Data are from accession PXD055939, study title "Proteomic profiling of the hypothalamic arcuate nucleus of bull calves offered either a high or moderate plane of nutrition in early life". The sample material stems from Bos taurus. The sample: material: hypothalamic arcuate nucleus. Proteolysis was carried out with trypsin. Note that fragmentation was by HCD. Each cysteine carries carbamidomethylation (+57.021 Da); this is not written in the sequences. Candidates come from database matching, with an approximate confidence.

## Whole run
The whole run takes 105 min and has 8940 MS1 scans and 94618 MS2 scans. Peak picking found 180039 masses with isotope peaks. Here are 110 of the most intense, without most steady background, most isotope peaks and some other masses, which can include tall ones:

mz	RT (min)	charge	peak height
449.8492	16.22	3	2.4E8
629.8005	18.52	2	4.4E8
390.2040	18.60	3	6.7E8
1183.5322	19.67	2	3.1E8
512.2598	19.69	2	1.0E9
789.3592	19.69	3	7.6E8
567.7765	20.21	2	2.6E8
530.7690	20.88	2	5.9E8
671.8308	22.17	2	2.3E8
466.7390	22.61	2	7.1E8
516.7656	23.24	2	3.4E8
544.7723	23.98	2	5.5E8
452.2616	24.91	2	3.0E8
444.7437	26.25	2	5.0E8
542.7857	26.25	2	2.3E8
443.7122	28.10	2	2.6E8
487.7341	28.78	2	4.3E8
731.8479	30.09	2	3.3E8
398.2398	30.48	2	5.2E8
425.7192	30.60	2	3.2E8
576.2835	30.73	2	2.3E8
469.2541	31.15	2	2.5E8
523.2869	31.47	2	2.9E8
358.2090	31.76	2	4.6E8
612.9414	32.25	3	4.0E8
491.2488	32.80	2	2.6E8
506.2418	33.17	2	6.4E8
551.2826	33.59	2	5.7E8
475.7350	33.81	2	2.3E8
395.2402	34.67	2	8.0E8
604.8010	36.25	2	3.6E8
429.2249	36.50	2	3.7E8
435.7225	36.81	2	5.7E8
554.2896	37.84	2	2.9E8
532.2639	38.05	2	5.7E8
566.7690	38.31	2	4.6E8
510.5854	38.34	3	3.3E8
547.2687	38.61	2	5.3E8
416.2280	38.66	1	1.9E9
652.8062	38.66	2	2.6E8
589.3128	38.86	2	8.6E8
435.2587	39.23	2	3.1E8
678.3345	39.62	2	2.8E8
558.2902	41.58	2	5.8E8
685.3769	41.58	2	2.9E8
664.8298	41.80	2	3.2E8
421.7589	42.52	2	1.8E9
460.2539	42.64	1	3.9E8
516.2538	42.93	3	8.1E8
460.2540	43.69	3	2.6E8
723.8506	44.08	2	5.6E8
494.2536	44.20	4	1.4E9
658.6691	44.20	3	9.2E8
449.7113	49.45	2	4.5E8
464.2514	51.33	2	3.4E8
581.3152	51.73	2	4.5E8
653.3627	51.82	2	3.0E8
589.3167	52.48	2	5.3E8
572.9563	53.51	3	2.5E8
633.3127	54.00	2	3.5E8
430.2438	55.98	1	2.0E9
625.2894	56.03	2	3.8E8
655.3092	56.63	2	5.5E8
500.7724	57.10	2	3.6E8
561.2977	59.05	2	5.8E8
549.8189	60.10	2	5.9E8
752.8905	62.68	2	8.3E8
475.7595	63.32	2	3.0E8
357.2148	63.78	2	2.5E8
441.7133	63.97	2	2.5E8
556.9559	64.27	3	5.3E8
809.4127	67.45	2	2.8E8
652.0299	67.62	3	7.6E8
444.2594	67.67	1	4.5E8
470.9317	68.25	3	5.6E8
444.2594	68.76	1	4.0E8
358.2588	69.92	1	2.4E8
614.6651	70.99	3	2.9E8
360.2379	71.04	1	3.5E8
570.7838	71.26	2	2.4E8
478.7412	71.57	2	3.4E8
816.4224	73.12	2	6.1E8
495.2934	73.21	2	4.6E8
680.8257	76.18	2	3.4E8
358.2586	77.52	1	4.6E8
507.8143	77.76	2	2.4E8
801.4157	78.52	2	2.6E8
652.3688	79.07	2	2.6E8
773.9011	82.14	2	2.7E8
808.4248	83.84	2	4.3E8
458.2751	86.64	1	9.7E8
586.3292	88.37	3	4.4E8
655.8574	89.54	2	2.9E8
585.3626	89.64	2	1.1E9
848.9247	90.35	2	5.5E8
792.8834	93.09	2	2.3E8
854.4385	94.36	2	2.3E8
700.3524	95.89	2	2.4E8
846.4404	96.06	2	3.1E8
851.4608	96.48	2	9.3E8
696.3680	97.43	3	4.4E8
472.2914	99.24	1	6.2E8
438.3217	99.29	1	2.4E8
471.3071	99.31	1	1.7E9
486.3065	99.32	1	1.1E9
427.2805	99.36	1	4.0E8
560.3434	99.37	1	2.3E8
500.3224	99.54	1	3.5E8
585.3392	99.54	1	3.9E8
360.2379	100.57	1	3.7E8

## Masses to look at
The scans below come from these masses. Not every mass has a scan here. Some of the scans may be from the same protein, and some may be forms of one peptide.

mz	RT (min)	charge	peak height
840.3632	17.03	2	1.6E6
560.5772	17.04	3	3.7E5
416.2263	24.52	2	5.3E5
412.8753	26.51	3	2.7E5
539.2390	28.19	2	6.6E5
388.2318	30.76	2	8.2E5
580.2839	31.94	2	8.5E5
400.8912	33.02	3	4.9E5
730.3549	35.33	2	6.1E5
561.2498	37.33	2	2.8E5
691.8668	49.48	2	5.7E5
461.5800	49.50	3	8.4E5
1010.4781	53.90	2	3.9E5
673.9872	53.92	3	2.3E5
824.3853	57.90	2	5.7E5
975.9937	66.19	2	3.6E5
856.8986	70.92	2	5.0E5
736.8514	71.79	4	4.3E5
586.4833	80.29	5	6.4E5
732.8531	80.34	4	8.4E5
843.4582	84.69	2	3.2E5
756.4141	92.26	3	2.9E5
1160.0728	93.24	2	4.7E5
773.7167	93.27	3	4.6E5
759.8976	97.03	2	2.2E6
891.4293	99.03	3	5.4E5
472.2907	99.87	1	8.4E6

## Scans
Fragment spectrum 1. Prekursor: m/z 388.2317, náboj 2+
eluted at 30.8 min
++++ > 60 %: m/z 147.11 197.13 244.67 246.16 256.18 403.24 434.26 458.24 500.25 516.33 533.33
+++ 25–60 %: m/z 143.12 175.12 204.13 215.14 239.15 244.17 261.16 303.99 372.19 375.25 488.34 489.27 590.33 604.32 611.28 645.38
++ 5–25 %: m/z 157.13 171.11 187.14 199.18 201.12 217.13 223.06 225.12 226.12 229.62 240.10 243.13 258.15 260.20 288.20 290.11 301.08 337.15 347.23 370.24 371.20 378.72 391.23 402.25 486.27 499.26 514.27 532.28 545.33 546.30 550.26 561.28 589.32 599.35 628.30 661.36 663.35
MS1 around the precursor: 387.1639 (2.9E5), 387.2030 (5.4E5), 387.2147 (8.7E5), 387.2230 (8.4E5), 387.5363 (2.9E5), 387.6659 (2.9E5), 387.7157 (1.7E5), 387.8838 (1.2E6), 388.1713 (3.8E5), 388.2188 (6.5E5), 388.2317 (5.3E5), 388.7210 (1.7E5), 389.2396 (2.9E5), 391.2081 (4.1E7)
Assigned peaks:
  147.11 y1 +K
  260.20 y2 +I
  347.23 y3 +S
  434.26 y4 +S
  533.33 y5 +V
  243.13 b2 +EI
  225.12 b2-H2O
  215.14 a2
Plausible peptides:
#1 EIVSSIK, probability 0.95

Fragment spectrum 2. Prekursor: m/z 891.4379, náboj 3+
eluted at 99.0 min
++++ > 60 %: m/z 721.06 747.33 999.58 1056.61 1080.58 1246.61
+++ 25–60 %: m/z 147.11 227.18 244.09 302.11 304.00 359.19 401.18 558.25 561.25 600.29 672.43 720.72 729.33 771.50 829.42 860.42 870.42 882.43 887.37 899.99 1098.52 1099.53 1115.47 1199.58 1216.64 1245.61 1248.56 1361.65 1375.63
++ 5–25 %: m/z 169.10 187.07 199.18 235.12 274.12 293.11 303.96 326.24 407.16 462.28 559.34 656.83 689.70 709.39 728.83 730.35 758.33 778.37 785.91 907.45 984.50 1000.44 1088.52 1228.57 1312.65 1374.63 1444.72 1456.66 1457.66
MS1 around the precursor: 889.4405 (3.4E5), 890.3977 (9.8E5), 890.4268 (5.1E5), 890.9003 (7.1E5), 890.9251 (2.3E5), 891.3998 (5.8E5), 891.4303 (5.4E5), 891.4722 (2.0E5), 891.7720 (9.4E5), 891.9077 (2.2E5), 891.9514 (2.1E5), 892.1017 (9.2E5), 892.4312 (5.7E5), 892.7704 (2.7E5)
Assigned peaks:
  147.11 y1 +K
  559.34 y5
  672.43 y6 +L
  771.50 y7 +V
  999.58 y9 +PM
  1056.61 y10 +G
  1216.64 y11 +C
  1444.72 y13 +NN
  235.12 b2 +PH
  758.33 b6
  887.37 b7 +E
  1000.44 b8 +I
  1115.47 b9 +D
  558.25 b9^2
  1228.57 b10 +L
  1456.66 b12 +NN
  728.83 b12^2
  1312.65 y12-H2O
  656.83 y12-H2O^2
  729.33 b12^2 iso1
  1457.66 b12 iso1
Plausible peptides:
#1 PHMQTYEIDLNNCGPMVLDALIK, probability 0.99

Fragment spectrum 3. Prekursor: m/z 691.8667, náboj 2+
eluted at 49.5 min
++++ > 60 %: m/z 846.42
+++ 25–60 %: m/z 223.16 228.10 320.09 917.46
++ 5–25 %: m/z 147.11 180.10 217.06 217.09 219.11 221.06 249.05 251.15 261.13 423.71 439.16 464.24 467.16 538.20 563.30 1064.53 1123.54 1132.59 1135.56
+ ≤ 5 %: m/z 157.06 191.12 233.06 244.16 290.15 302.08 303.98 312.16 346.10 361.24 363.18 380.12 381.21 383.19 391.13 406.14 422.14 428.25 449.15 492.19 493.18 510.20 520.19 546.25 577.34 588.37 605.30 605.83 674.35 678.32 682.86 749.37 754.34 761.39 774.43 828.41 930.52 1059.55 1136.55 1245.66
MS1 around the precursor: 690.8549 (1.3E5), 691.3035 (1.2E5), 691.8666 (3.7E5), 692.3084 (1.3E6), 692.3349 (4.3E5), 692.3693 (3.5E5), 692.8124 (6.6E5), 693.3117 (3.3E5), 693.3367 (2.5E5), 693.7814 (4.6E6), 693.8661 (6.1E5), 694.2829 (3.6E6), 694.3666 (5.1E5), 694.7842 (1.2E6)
Assigned peaks:
  147.11 y1 +K
  361.24 y3 +TL
  588.37 y6 +GGL
  774.43 y8 +AD
  930.52 y10 +GV
  1132.59 y12 +SD
  1245.66 y13 +I
  251.15 b2 +HI
  1123.54 b12
  428.25 y9-H2O^2
  223.16 a2
  682.86 prec-H2O^2
Plausible peptides:
#1 HISDGVADGGLTLK, probability 0.99

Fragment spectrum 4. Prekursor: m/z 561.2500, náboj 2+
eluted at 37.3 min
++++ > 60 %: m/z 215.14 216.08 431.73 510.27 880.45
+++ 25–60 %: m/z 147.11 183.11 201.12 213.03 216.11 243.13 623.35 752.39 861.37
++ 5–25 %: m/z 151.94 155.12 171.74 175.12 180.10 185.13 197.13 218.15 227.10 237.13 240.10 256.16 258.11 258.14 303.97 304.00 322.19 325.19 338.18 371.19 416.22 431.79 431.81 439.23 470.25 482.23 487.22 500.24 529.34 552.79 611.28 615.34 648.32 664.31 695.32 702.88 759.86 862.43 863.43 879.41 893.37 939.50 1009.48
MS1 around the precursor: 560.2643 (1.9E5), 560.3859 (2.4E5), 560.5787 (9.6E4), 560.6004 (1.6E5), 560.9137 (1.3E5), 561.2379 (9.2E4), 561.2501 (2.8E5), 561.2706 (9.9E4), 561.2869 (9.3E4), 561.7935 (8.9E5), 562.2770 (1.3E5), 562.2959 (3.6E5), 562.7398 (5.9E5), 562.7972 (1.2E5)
Assigned peaks: no ion series assigned
Plausible peptides: no peptide assigned
Part of the spectrum fits: LEQEIATYR (2+, m/z 561.79): y1 175.12, b2 243.13, y2 338.18, b3 371.19, y3 439.23, b4 500.24, y4 510.27, y5 623.35, y6 752.39, y7 880.45

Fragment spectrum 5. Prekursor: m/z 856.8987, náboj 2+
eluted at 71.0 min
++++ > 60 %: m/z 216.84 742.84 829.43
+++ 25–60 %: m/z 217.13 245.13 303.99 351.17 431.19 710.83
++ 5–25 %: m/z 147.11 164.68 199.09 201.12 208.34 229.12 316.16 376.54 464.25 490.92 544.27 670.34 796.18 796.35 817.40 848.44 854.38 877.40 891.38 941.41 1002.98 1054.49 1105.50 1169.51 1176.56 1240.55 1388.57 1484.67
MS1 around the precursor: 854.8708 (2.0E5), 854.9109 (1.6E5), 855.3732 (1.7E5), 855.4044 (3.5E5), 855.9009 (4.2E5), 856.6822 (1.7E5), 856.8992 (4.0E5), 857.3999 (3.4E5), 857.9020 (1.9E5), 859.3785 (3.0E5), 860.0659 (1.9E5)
Assigned peaks:
  147.11 y1 +K
  351.17 y3 +GM(ox)
  464.25 y4 +I
  854.38 y7 +NM(ox)E
  941.41 y8 +S
  1054.49 y9 +L
  1169.51 y10 +D
  1240.55 y11 +A
  1484.67 y13 +PF
  742.84 y13^2
  229.12 b2 +EV
  544.27 b5 +PFA
  1176.56 y11-CH4SO
  201.12 a2
  316.16 int(PFA)
  431.19 int(PFAD)
Plausible peptides:
#1 EVPFADLSNM(ox)EIGM(ox)K, probability 0.99

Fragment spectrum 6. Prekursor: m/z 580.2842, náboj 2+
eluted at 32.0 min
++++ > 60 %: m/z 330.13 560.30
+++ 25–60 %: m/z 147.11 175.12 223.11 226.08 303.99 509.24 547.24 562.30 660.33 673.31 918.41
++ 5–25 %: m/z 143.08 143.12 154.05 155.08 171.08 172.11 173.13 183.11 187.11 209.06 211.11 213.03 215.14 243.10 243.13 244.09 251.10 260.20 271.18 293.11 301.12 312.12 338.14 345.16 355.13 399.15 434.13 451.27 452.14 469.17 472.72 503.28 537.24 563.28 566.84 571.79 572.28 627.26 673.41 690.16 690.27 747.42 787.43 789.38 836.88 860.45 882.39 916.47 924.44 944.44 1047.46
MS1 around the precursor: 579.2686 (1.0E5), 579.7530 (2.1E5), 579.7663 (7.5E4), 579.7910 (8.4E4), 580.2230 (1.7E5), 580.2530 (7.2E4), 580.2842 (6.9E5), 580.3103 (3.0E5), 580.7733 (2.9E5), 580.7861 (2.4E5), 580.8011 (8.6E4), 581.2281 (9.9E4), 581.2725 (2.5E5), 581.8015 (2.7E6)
Assigned peaks:
  147.11 y1 +K
  260.20 y2 +L
  503.28 y4 +DQ
  560.30 y5 +G
  787.43 y7 +NI
  916.47 y8 +E
  244.09 b2 +EN
  226.08 b2-H2O
  355.13 b3-H2O
  469.17 b4-H2O
  301.12 int(GDQ)
Plausible peptides:
#1 ENENIGDQLK, probability 0.99
Likely also present: IEEELGDEAR (2+, m/z 580.78): y1 175.12, b2 243.13, y5 547.24, y6 660.33, y7 789.38, y8 918.41, y9 1047.46

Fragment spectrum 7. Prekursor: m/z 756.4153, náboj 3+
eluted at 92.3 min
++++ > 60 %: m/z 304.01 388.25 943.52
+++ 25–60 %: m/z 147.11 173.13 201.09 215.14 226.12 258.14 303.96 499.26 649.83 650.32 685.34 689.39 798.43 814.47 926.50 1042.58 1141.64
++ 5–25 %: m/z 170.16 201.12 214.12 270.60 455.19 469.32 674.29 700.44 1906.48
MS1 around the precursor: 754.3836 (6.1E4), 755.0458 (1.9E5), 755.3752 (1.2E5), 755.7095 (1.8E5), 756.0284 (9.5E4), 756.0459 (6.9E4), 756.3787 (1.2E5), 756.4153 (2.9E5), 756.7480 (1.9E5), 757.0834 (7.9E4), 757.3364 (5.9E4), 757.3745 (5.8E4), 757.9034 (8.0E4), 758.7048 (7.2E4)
Assigned peaks:
  147.11 y1 +K
  388.25 y3 +IQ
  700.44 y6 +QAI
  814.47 y7 +N
  943.52 y8 +E
  1042.58 y9 +V
  1141.64 y10 +V
  685.34 b6
  798.43 b7 +L
  926.50 b8 +Q
  258.14 y2-NH3
  201.09 int(AE)
Plausible peptides:
#1 TNQIDLLQAEVVENQAIIQK, probability 0.99

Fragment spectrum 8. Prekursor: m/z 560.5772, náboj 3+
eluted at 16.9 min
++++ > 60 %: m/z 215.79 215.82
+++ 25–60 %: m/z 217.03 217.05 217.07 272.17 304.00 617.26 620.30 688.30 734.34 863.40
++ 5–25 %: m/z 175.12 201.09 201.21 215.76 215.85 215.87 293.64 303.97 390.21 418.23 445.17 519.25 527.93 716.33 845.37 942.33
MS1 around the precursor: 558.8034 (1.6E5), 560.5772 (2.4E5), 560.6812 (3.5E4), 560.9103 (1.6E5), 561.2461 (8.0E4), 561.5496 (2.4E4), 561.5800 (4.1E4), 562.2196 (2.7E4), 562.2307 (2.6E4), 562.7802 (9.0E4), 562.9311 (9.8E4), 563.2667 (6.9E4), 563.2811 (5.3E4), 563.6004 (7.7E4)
Assigned peaks:
  175.12 y1 +R
  390.21 y3 +QS
  519.25 y4 +E
  620.30 y5 +T
  734.34 y6 +N
  445.17 b4
  617.26 b6 +TA
  688.30 b7 +A
  716.33 y6-H2O
  845.37 y7-H2O
Plausible peptides:
#1 PAM(ox)ETAAEENTEQSR, probability 0.80
#2 P(ox)AMETAAEENTEQSR, probability 0.20

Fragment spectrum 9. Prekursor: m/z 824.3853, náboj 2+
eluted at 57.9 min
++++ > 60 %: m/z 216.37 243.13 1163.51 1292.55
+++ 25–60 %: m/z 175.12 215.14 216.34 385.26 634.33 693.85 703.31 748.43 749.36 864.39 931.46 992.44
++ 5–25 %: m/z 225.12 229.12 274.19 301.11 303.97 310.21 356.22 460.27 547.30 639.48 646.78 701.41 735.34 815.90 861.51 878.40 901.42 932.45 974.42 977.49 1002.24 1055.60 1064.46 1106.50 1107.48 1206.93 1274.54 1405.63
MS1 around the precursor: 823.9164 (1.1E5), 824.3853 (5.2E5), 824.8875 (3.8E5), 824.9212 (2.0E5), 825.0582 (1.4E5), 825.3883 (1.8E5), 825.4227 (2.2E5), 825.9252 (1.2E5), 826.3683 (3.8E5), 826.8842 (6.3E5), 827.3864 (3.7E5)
Assigned peaks:
  175.12 y1 +R
  274.19 y2 +V
  460.27 y3 +W
  547.30 y4 +S
  634.33 y5 +S
  749.36 y6 +D
  864.39 y7 +D
  992.44 y8 +Q
  1163.51 y10 +GN
  1292.55 y11 +E
  646.78 y11^2
  1405.63 y12 +I
  703.31 y12^2
  243.13 b2 +EL
  356.22 b3 +I
  974.42 y8-H2O
  1274.54 y11-H2O
  225.12 b2-H2O
  215.14 a2
  301.11 int(EGN)
Plausible peptides:
#1 ELIEGNQDDSSWVR, probability 0.99
Likely also present: YVDSEGHLYTVPIR (2+, m/z 824.92): y3 385.26, y6 748.43, y7 861.51, y9 1055.60

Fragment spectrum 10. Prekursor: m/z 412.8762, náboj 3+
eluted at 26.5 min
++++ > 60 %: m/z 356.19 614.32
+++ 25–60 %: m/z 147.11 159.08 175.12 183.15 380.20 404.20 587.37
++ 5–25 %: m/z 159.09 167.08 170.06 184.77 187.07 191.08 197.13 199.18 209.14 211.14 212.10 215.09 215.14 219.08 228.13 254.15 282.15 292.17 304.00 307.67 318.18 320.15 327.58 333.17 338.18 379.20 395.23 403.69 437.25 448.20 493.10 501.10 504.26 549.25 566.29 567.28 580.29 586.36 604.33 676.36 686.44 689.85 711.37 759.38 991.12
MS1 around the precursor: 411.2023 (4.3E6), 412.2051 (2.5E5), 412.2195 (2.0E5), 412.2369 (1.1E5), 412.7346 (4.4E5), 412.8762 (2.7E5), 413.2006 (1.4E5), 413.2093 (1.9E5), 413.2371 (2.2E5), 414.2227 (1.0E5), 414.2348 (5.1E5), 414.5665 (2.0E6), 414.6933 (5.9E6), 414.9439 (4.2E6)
Assigned peaks:
  147.11 y1 +K
  333.17 y3 +AD
  448.20 y4 +D
  549.25 y5 +T
  759.38 y7 +PI
  380.20 y7^2
  187.07 b2 +DA
  159.08 a2
Plausible peptides:
#1 DAYKPITDADK, probability 0.99

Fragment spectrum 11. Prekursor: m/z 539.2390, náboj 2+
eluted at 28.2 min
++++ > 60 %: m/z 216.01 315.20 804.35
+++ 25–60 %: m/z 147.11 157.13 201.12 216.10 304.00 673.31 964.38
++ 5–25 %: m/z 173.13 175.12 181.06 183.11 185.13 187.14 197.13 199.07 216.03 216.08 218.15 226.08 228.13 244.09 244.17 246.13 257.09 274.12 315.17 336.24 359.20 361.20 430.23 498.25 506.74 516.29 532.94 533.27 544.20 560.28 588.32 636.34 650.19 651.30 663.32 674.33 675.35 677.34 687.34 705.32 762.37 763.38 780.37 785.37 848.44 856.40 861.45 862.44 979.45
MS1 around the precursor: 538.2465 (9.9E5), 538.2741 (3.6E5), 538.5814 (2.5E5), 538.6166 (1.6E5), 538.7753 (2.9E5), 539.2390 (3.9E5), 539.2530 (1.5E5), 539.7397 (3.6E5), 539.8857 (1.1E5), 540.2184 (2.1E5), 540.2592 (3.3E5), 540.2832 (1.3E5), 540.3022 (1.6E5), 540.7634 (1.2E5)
Assigned peaks:
  147.11 y1 +K
  218.15 y2 +A
  315.20 y3 +P
  430.23 y4 +D
  673.31 y6 +NE
  804.35 y7 +M
  964.38 y8 +C
  274.12 b2 +IC
  201.12 y2-NH3
  246.13 a2
Plausible peptides:
#1 ICMNEDPAK, probability 0.99

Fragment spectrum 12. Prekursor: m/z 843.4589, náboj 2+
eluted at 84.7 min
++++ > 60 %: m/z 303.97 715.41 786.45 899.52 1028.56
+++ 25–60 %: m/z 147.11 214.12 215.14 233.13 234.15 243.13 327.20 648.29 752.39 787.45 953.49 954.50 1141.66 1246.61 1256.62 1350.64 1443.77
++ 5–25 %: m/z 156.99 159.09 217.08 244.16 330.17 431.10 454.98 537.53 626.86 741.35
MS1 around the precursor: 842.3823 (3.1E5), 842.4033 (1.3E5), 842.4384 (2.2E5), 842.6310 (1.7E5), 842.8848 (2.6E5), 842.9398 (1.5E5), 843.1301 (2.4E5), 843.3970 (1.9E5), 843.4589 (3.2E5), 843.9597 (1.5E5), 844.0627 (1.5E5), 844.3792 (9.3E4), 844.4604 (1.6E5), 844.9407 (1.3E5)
Assigned peaks:
  715.41 y6
  786.45 y7 +A
  899.52 y8 +I
  1028.56 y9 +E
  1141.66 y10 +L
  1443.77 y13 +SSQ
  243.13 b2 +LE
  330.17 b3 +S
  626.86 y11-NH3^2
  953.49 b9-H2O
  215.14 a2
  217.08 int(ES)
  954.50 b9-H2O iso1
Plausible peptides:
#1 LESSQLEIAGLEQLR, probability 0.99

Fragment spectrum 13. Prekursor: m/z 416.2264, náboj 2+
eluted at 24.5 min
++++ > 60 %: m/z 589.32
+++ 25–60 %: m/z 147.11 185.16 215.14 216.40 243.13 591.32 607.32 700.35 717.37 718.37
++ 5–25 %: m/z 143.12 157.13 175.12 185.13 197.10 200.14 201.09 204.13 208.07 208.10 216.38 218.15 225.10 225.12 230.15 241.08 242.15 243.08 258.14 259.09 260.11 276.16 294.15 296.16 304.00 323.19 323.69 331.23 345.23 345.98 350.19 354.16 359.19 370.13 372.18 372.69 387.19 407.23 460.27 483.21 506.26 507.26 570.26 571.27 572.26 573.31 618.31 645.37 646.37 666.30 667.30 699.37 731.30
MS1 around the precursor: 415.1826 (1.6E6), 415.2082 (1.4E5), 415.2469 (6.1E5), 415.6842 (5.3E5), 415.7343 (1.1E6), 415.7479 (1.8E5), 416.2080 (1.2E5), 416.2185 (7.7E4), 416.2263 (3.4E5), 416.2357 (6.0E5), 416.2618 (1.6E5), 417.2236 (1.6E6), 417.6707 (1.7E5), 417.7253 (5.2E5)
Assigned peaks:
  147.11 y1 +K
  218.15 y2 +A
  331.23 y3 +L
  460.27 y4 +E
  589.32 y5 +E
  243.13 b2 +LE
  372.18 b3 +E
  200.14 y2-H2O
  700.35 y6-H2O
  225.12 b2-H2O
  354.16 b3-H2O
  483.21 b4-H2O
  215.14 a2
Plausible peptides:
#1 LEEELAK, probability 0.95

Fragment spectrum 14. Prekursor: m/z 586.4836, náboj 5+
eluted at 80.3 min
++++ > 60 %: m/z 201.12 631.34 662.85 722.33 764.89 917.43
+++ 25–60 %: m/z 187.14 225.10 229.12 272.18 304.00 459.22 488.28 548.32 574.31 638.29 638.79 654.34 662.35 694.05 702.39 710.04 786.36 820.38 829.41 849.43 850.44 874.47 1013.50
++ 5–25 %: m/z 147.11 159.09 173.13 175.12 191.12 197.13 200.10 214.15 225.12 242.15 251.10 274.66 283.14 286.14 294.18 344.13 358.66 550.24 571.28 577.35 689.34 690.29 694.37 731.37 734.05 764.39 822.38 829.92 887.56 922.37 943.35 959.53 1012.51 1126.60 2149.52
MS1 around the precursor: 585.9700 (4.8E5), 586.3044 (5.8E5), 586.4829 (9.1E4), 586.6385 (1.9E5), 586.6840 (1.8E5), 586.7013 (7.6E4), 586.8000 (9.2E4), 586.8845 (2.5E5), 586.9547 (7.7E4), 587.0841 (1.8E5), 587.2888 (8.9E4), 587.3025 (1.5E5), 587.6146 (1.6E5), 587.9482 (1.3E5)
Assigned peaks:
  175.12 y1 +R
  574.31 y4 +YVH
  689.34 y5 +D
  820.38 y6 +M
  917.43 y7 +P
  459.22 y7^2
  638.29 b10^2
  722.33 b12^2 +PA
  786.36 b13^2 +Q
  1012.51 y8-H2O
  571.28 y9-NH3^2
  638.79 b10^2 iso1
Plausible peptides:
#1 DQHDTFFLRDPAQAQQLPMDYVHR, probability 0.90

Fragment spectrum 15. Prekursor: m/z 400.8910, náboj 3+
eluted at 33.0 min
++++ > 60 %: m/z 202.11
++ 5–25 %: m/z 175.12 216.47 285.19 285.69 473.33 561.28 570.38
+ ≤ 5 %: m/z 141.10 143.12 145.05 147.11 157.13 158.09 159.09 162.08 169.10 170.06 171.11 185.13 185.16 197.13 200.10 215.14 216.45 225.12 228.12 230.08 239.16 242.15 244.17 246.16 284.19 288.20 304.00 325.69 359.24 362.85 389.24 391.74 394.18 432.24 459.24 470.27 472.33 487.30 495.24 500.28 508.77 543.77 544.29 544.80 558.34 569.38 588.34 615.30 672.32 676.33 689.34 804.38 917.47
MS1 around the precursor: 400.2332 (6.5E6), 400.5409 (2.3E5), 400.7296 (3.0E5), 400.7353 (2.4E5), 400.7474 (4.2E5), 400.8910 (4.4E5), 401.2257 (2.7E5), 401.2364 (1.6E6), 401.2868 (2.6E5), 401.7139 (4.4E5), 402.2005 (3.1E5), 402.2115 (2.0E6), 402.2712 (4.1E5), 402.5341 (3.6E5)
Assigned peaks:
  147.11 y1 +K
  676.33 y5
  804.38 y6 +Q
  917.47 y7 +L
  459.24 y7^2
  508.77 y8^2 +V
  544.29 y9^2 +A
  185.13 b2 +LA
  394.18 y6-NH3^2
  157.13 a2
Plausible peptides:
#1 LAVLQEERDK, probability 0.90

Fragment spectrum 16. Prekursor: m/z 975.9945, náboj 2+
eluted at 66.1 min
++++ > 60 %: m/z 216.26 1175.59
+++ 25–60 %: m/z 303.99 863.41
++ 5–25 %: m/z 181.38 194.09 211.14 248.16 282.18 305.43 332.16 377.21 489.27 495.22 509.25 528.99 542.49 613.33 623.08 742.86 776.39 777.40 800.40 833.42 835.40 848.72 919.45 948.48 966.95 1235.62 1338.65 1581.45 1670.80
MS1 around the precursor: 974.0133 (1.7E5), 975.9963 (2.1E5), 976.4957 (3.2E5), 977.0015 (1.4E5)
Assigned peaks:
  248.16 y2 +TK
  1175.59 y11
  1338.65 y12 +Y
  835.40 y15^2 +PSF
  919.45 y17^2 +PA
  211.14 b2 +LP
  282.18 b3 +A
  613.33 b6 +PSF
  776.39 b7 +Y
  332.16 int(PSF)
  495.22 int(PSFY)
Plausible peptides:
#1 LPAPSFYPSGSQTQIETK, probability 0.90

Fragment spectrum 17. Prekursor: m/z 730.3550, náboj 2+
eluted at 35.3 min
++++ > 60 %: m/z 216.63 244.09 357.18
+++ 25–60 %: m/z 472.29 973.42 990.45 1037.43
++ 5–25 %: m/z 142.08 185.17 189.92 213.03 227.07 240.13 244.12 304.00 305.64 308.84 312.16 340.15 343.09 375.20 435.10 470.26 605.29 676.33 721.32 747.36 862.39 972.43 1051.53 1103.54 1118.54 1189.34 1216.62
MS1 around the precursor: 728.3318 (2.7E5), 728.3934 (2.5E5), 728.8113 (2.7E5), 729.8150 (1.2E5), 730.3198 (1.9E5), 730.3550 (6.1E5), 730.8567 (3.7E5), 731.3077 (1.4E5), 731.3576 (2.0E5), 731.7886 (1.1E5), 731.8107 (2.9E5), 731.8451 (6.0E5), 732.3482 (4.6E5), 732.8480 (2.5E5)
Assigned peaks:
  375.20 y3 +NNK
  605.29 y5 +TE
  676.33 y6 +A
  747.36 y7 +A
  862.39 y8 +D
  990.45 y9 +Q
  1103.54 y10 +I
  1216.62 y11 +L
  244.09 b2 +DQ
  357.18 b3 +L
  470.26 b4 +I
  972.43 y9-H2O
  973.42 y9-NH3
  227.07 b2-NH3
  340.15 b3-NH3
Plausible peptides:
#1 DQLIQDAATENNK, probability 0.99

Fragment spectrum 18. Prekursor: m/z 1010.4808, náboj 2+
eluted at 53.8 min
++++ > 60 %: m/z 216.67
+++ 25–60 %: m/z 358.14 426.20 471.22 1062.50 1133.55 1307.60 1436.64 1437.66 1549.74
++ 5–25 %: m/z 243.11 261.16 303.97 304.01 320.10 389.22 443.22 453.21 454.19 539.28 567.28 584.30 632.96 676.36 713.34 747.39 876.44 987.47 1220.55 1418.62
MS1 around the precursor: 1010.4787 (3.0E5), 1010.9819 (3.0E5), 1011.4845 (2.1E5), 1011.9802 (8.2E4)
Assigned peaks:
  261.16 y2 +NK
  389.22 y3 +Q
  676.36 y6 +SSL
  747.39 y7 +A
  876.44 y8 +E
  1062.50 y10 +GE
  1133.55 y11 +A
  567.28 y11^2
  1220.55 y12 +S
  1307.60 y13 +S
  1436.64 y14 +E
  1549.74 y15 +I
  243.11 b3 +AGN
  358.14 b4 +D
  471.22 b5 +L
  584.30 b6 +I
  713.34 b7 +E
  987.47 y9-H2O
  1418.62 y14-H2O
  453.21 b5-H2O
  454.19 b5-NH3
  443.22 a5
Plausible peptides:
#1 AGNDLIESSAGEEASSLQNK, probability 0.99

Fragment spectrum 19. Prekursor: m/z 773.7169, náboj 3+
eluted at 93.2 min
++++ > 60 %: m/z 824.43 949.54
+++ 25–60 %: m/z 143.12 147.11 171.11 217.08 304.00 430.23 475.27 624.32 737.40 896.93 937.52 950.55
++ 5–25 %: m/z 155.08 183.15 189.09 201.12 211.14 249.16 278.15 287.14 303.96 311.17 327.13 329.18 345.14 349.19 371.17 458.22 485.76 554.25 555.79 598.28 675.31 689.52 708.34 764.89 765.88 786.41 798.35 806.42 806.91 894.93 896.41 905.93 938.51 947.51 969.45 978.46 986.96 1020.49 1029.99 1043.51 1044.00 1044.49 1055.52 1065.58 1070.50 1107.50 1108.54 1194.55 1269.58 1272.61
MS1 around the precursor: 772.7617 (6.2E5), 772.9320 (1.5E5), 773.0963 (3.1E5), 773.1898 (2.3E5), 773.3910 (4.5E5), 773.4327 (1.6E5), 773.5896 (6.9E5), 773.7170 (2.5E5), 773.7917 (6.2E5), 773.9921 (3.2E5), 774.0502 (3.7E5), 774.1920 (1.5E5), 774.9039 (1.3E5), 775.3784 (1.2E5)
Assigned peaks:
  147.11 y1 +K
  278.15 y2 +M
  349.19 y3 +A
  624.32 y5 +FQ
  737.40 y6 +L
  824.43 y7 +S
  937.52 y8 +I
  1065.58 y9 +Q
  806.42 y14^2
  171.11 b2 +AV
  329.18 b4 +TG
  905.93 y16-NH3^2
  986.96 y17-H2O^2
  311.17 b4-H2O
  143.12 a2
  287.14 int(TGQ)
  675.31 int(PYTGQQ)
Plausible peptides:
#1 AVTGYTDPYTGQQISLFQAMK, probability 0.99

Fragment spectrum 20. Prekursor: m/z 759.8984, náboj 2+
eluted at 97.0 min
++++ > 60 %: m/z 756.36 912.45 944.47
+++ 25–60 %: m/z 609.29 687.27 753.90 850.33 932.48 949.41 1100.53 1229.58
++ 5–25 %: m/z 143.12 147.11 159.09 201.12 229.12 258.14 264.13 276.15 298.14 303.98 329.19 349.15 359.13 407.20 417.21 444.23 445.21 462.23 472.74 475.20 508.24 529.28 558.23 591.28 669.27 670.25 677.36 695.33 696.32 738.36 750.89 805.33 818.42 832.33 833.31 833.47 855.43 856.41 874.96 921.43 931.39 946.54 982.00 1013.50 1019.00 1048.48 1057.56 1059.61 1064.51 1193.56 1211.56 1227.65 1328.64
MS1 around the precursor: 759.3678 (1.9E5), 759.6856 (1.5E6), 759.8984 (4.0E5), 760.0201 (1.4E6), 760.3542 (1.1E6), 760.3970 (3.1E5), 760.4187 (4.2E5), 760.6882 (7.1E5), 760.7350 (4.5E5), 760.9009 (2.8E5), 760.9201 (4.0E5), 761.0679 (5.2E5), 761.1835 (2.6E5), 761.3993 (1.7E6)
Assigned peaks:
  329.19 y3 +PGR
  944.47 y8
  472.74 y8^2
  1057.56 y9 +I
  529.28 y9^2
  1227.65 y11 +GI
  349.15 b3 +QYG
  462.23 b4 +I
  444.23 b4-H2O
  445.21 b4-NH3
  264.13 a2
  750.89 prec-H2O^2
  159.09 imm W
Plausible peptides:
#1 QYGIIPWNAFPGR, probability 0.90

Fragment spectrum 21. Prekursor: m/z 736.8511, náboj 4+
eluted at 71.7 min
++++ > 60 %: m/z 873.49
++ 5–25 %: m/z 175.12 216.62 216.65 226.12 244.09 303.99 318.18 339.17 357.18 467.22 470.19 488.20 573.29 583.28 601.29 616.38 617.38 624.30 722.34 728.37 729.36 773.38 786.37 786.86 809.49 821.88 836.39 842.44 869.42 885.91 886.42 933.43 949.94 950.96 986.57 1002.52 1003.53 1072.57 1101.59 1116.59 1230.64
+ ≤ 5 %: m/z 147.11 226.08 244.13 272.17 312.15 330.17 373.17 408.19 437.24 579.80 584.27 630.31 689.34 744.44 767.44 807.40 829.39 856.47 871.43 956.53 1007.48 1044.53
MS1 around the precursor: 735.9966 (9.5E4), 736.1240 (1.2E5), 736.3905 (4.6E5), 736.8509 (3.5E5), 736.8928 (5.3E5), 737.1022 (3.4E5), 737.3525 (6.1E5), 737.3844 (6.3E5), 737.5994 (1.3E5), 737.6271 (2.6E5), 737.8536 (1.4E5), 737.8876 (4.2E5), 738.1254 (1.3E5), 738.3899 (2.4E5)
Against scan 14, the neutral mass is about 15.99 Da heavier. Recurring here: that scan's b12^2, b13^2, y1 and y5. Moved by the same mass, divided by the ion's charge: that scan's y7 to 933.43, y7^2 to 467.22.
Assigned peaks:
  175.12 y1 +R
  689.34 y5
  933.43 y7 +PM(ox)
  467.22 y7^2
  244.09 b2 +DQ
  722.34 b12^2
  786.37 b13^2 +Q
  821.88 b14^2 +A
  885.91 b15^2 +Q
  949.94 b16^2 +Q
  869.42 y7-CH4SO
  226.08 b2-H2O
Plausible peptides:
#1 DQHDTFFLRDPAQAQQLPM(ox)DYVHR, probability 0.90
Likely also present: ENLLEEQGSIALR (2+, m/z 736.39): b3 357.18, y6 616.38, y7 744.44, y9 1002.52

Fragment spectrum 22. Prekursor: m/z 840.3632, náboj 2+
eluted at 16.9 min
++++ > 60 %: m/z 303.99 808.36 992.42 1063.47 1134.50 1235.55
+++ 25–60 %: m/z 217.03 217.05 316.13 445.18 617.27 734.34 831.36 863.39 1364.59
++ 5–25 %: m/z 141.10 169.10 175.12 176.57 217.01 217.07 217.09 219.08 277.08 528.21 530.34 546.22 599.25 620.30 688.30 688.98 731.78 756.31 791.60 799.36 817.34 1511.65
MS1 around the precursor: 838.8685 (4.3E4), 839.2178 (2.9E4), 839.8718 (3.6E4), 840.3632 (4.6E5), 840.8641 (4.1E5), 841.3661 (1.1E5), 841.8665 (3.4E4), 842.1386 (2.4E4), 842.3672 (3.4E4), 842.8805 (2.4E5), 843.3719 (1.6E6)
Assigned peaks:
  175.12 y1 +R
  620.30 y5
  734.34 y6 +N
  863.39 y7 +E
  992.42 y8 +E
  1063.47 y9 +A
  1134.50 y10 +A
  1235.55 y11 +T
  1364.59 y12 +E
  1511.65 y13 +M(ox)
  756.31 y13^2
  169.10 b2 +PA
  316.13 b3 +M(ox)
  445.18 b4 +E
  546.22 b5 +T
  617.27 b6 +A
  688.30 b7 +A
  817.34 b8 +E
  528.21 b5-H2O
  599.25 b6-H2O
  141.10 a2
  808.36 prec-CH4SO^2
  831.36 prec-H2O^2
  219.08 int(AM(ox))
  277.08 int(M(ox)E)
Plausible peptides:
#1 PAM(ox)ETAAEENTEQSR, probability 0.99

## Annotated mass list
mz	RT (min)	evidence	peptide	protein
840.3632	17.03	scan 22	PAM(ox)ETAAEENTEQSR	GPM6B
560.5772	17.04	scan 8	PAM(ox)ETAAEENTEQSR (site uncertain)	GPM6B
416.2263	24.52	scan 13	LEEELAK	GOLGB1
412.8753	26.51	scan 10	DAYKPITDADK	DST
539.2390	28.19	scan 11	ICMNEDPAK	ILK
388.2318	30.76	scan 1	EIVSSIK	GOLGB1
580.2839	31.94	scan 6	ENENIGDQLK	GOLGB1
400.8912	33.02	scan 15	LAVLQEERDK	GOLGB1
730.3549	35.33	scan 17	DQLIQDAATENNK	GOLGB1
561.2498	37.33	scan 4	unknown	-
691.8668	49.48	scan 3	HISDGVADGGLTLK	RHOT1
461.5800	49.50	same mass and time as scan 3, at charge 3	HISDGVADGGLTLK	RHOT1
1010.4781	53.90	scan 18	AGNDLIESSAGEEASSLQNK	DST
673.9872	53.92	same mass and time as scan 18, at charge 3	AGNDLIESSAGEEASSLQNK	DST
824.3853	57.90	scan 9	ELIEGNQDDSSWVR	DST
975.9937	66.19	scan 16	LPAPSFYPSGSQTQIETK	DST
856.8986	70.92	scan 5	EVPFADLSNM(ox)EIGM(ox)K	ILK
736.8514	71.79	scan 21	DQHDTFFLRDPAQAQQLPM(ox)DYVHR	FARSA
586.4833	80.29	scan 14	DQHDTFFLRDPAQAQQLPMDYVHR	FARSA
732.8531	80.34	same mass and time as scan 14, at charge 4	DQHDTFFLRDPAQAQQLPMDYVHR	FARSA
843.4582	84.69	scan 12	LESSQLEIAGLEQLR	GOLGB1
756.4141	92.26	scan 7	TNQIDLLQAEVVENQAIIQK	GOLGB1
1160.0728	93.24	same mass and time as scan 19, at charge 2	AVTGYTDPYTGQQISLFQAMK	EPPK1
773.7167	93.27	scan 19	AVTGYTDPYTGQQISLFQAMK	EPPK1
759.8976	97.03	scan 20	QYGIIPWNAFPGR	GPM6B
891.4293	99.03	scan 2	PHMQTYEIDLNNCGPMVLDALIK	SDHB
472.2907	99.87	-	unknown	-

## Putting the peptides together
- Scans 1, 6, 7, 12, 13, 15 and 17: 7 peptides of Golgin B1 (GOLGB1, A0AAA9SMB5). These scans cover residues 964-970, 1022-1028, 1115-1134, 1235-1244, 1384-1398, 1551-1560 and 2505-2517 of its 3273 residues.
- Scans 5 and 11: 2 peptides of Scaffold protein ILK (ILK, Q3SWY2). These scans cover residues 389-403 and 427-435 of its 452 residues.
- Scans 8, 20 and 22: 2 peptides of Glycoprotein M6B (GPM6B, A0A3Q1MJ56). These scans cover residues 3-17 and 231-243 of its 306 residues.
- Scans 9, 10, 16 and 18: 4 peptides of Dystonin (DST, A0AAA9SCC2). These scans cover residues 6522-6541, 6962-6975, 7206-7223 and 7349-7359 of its 7665 residues.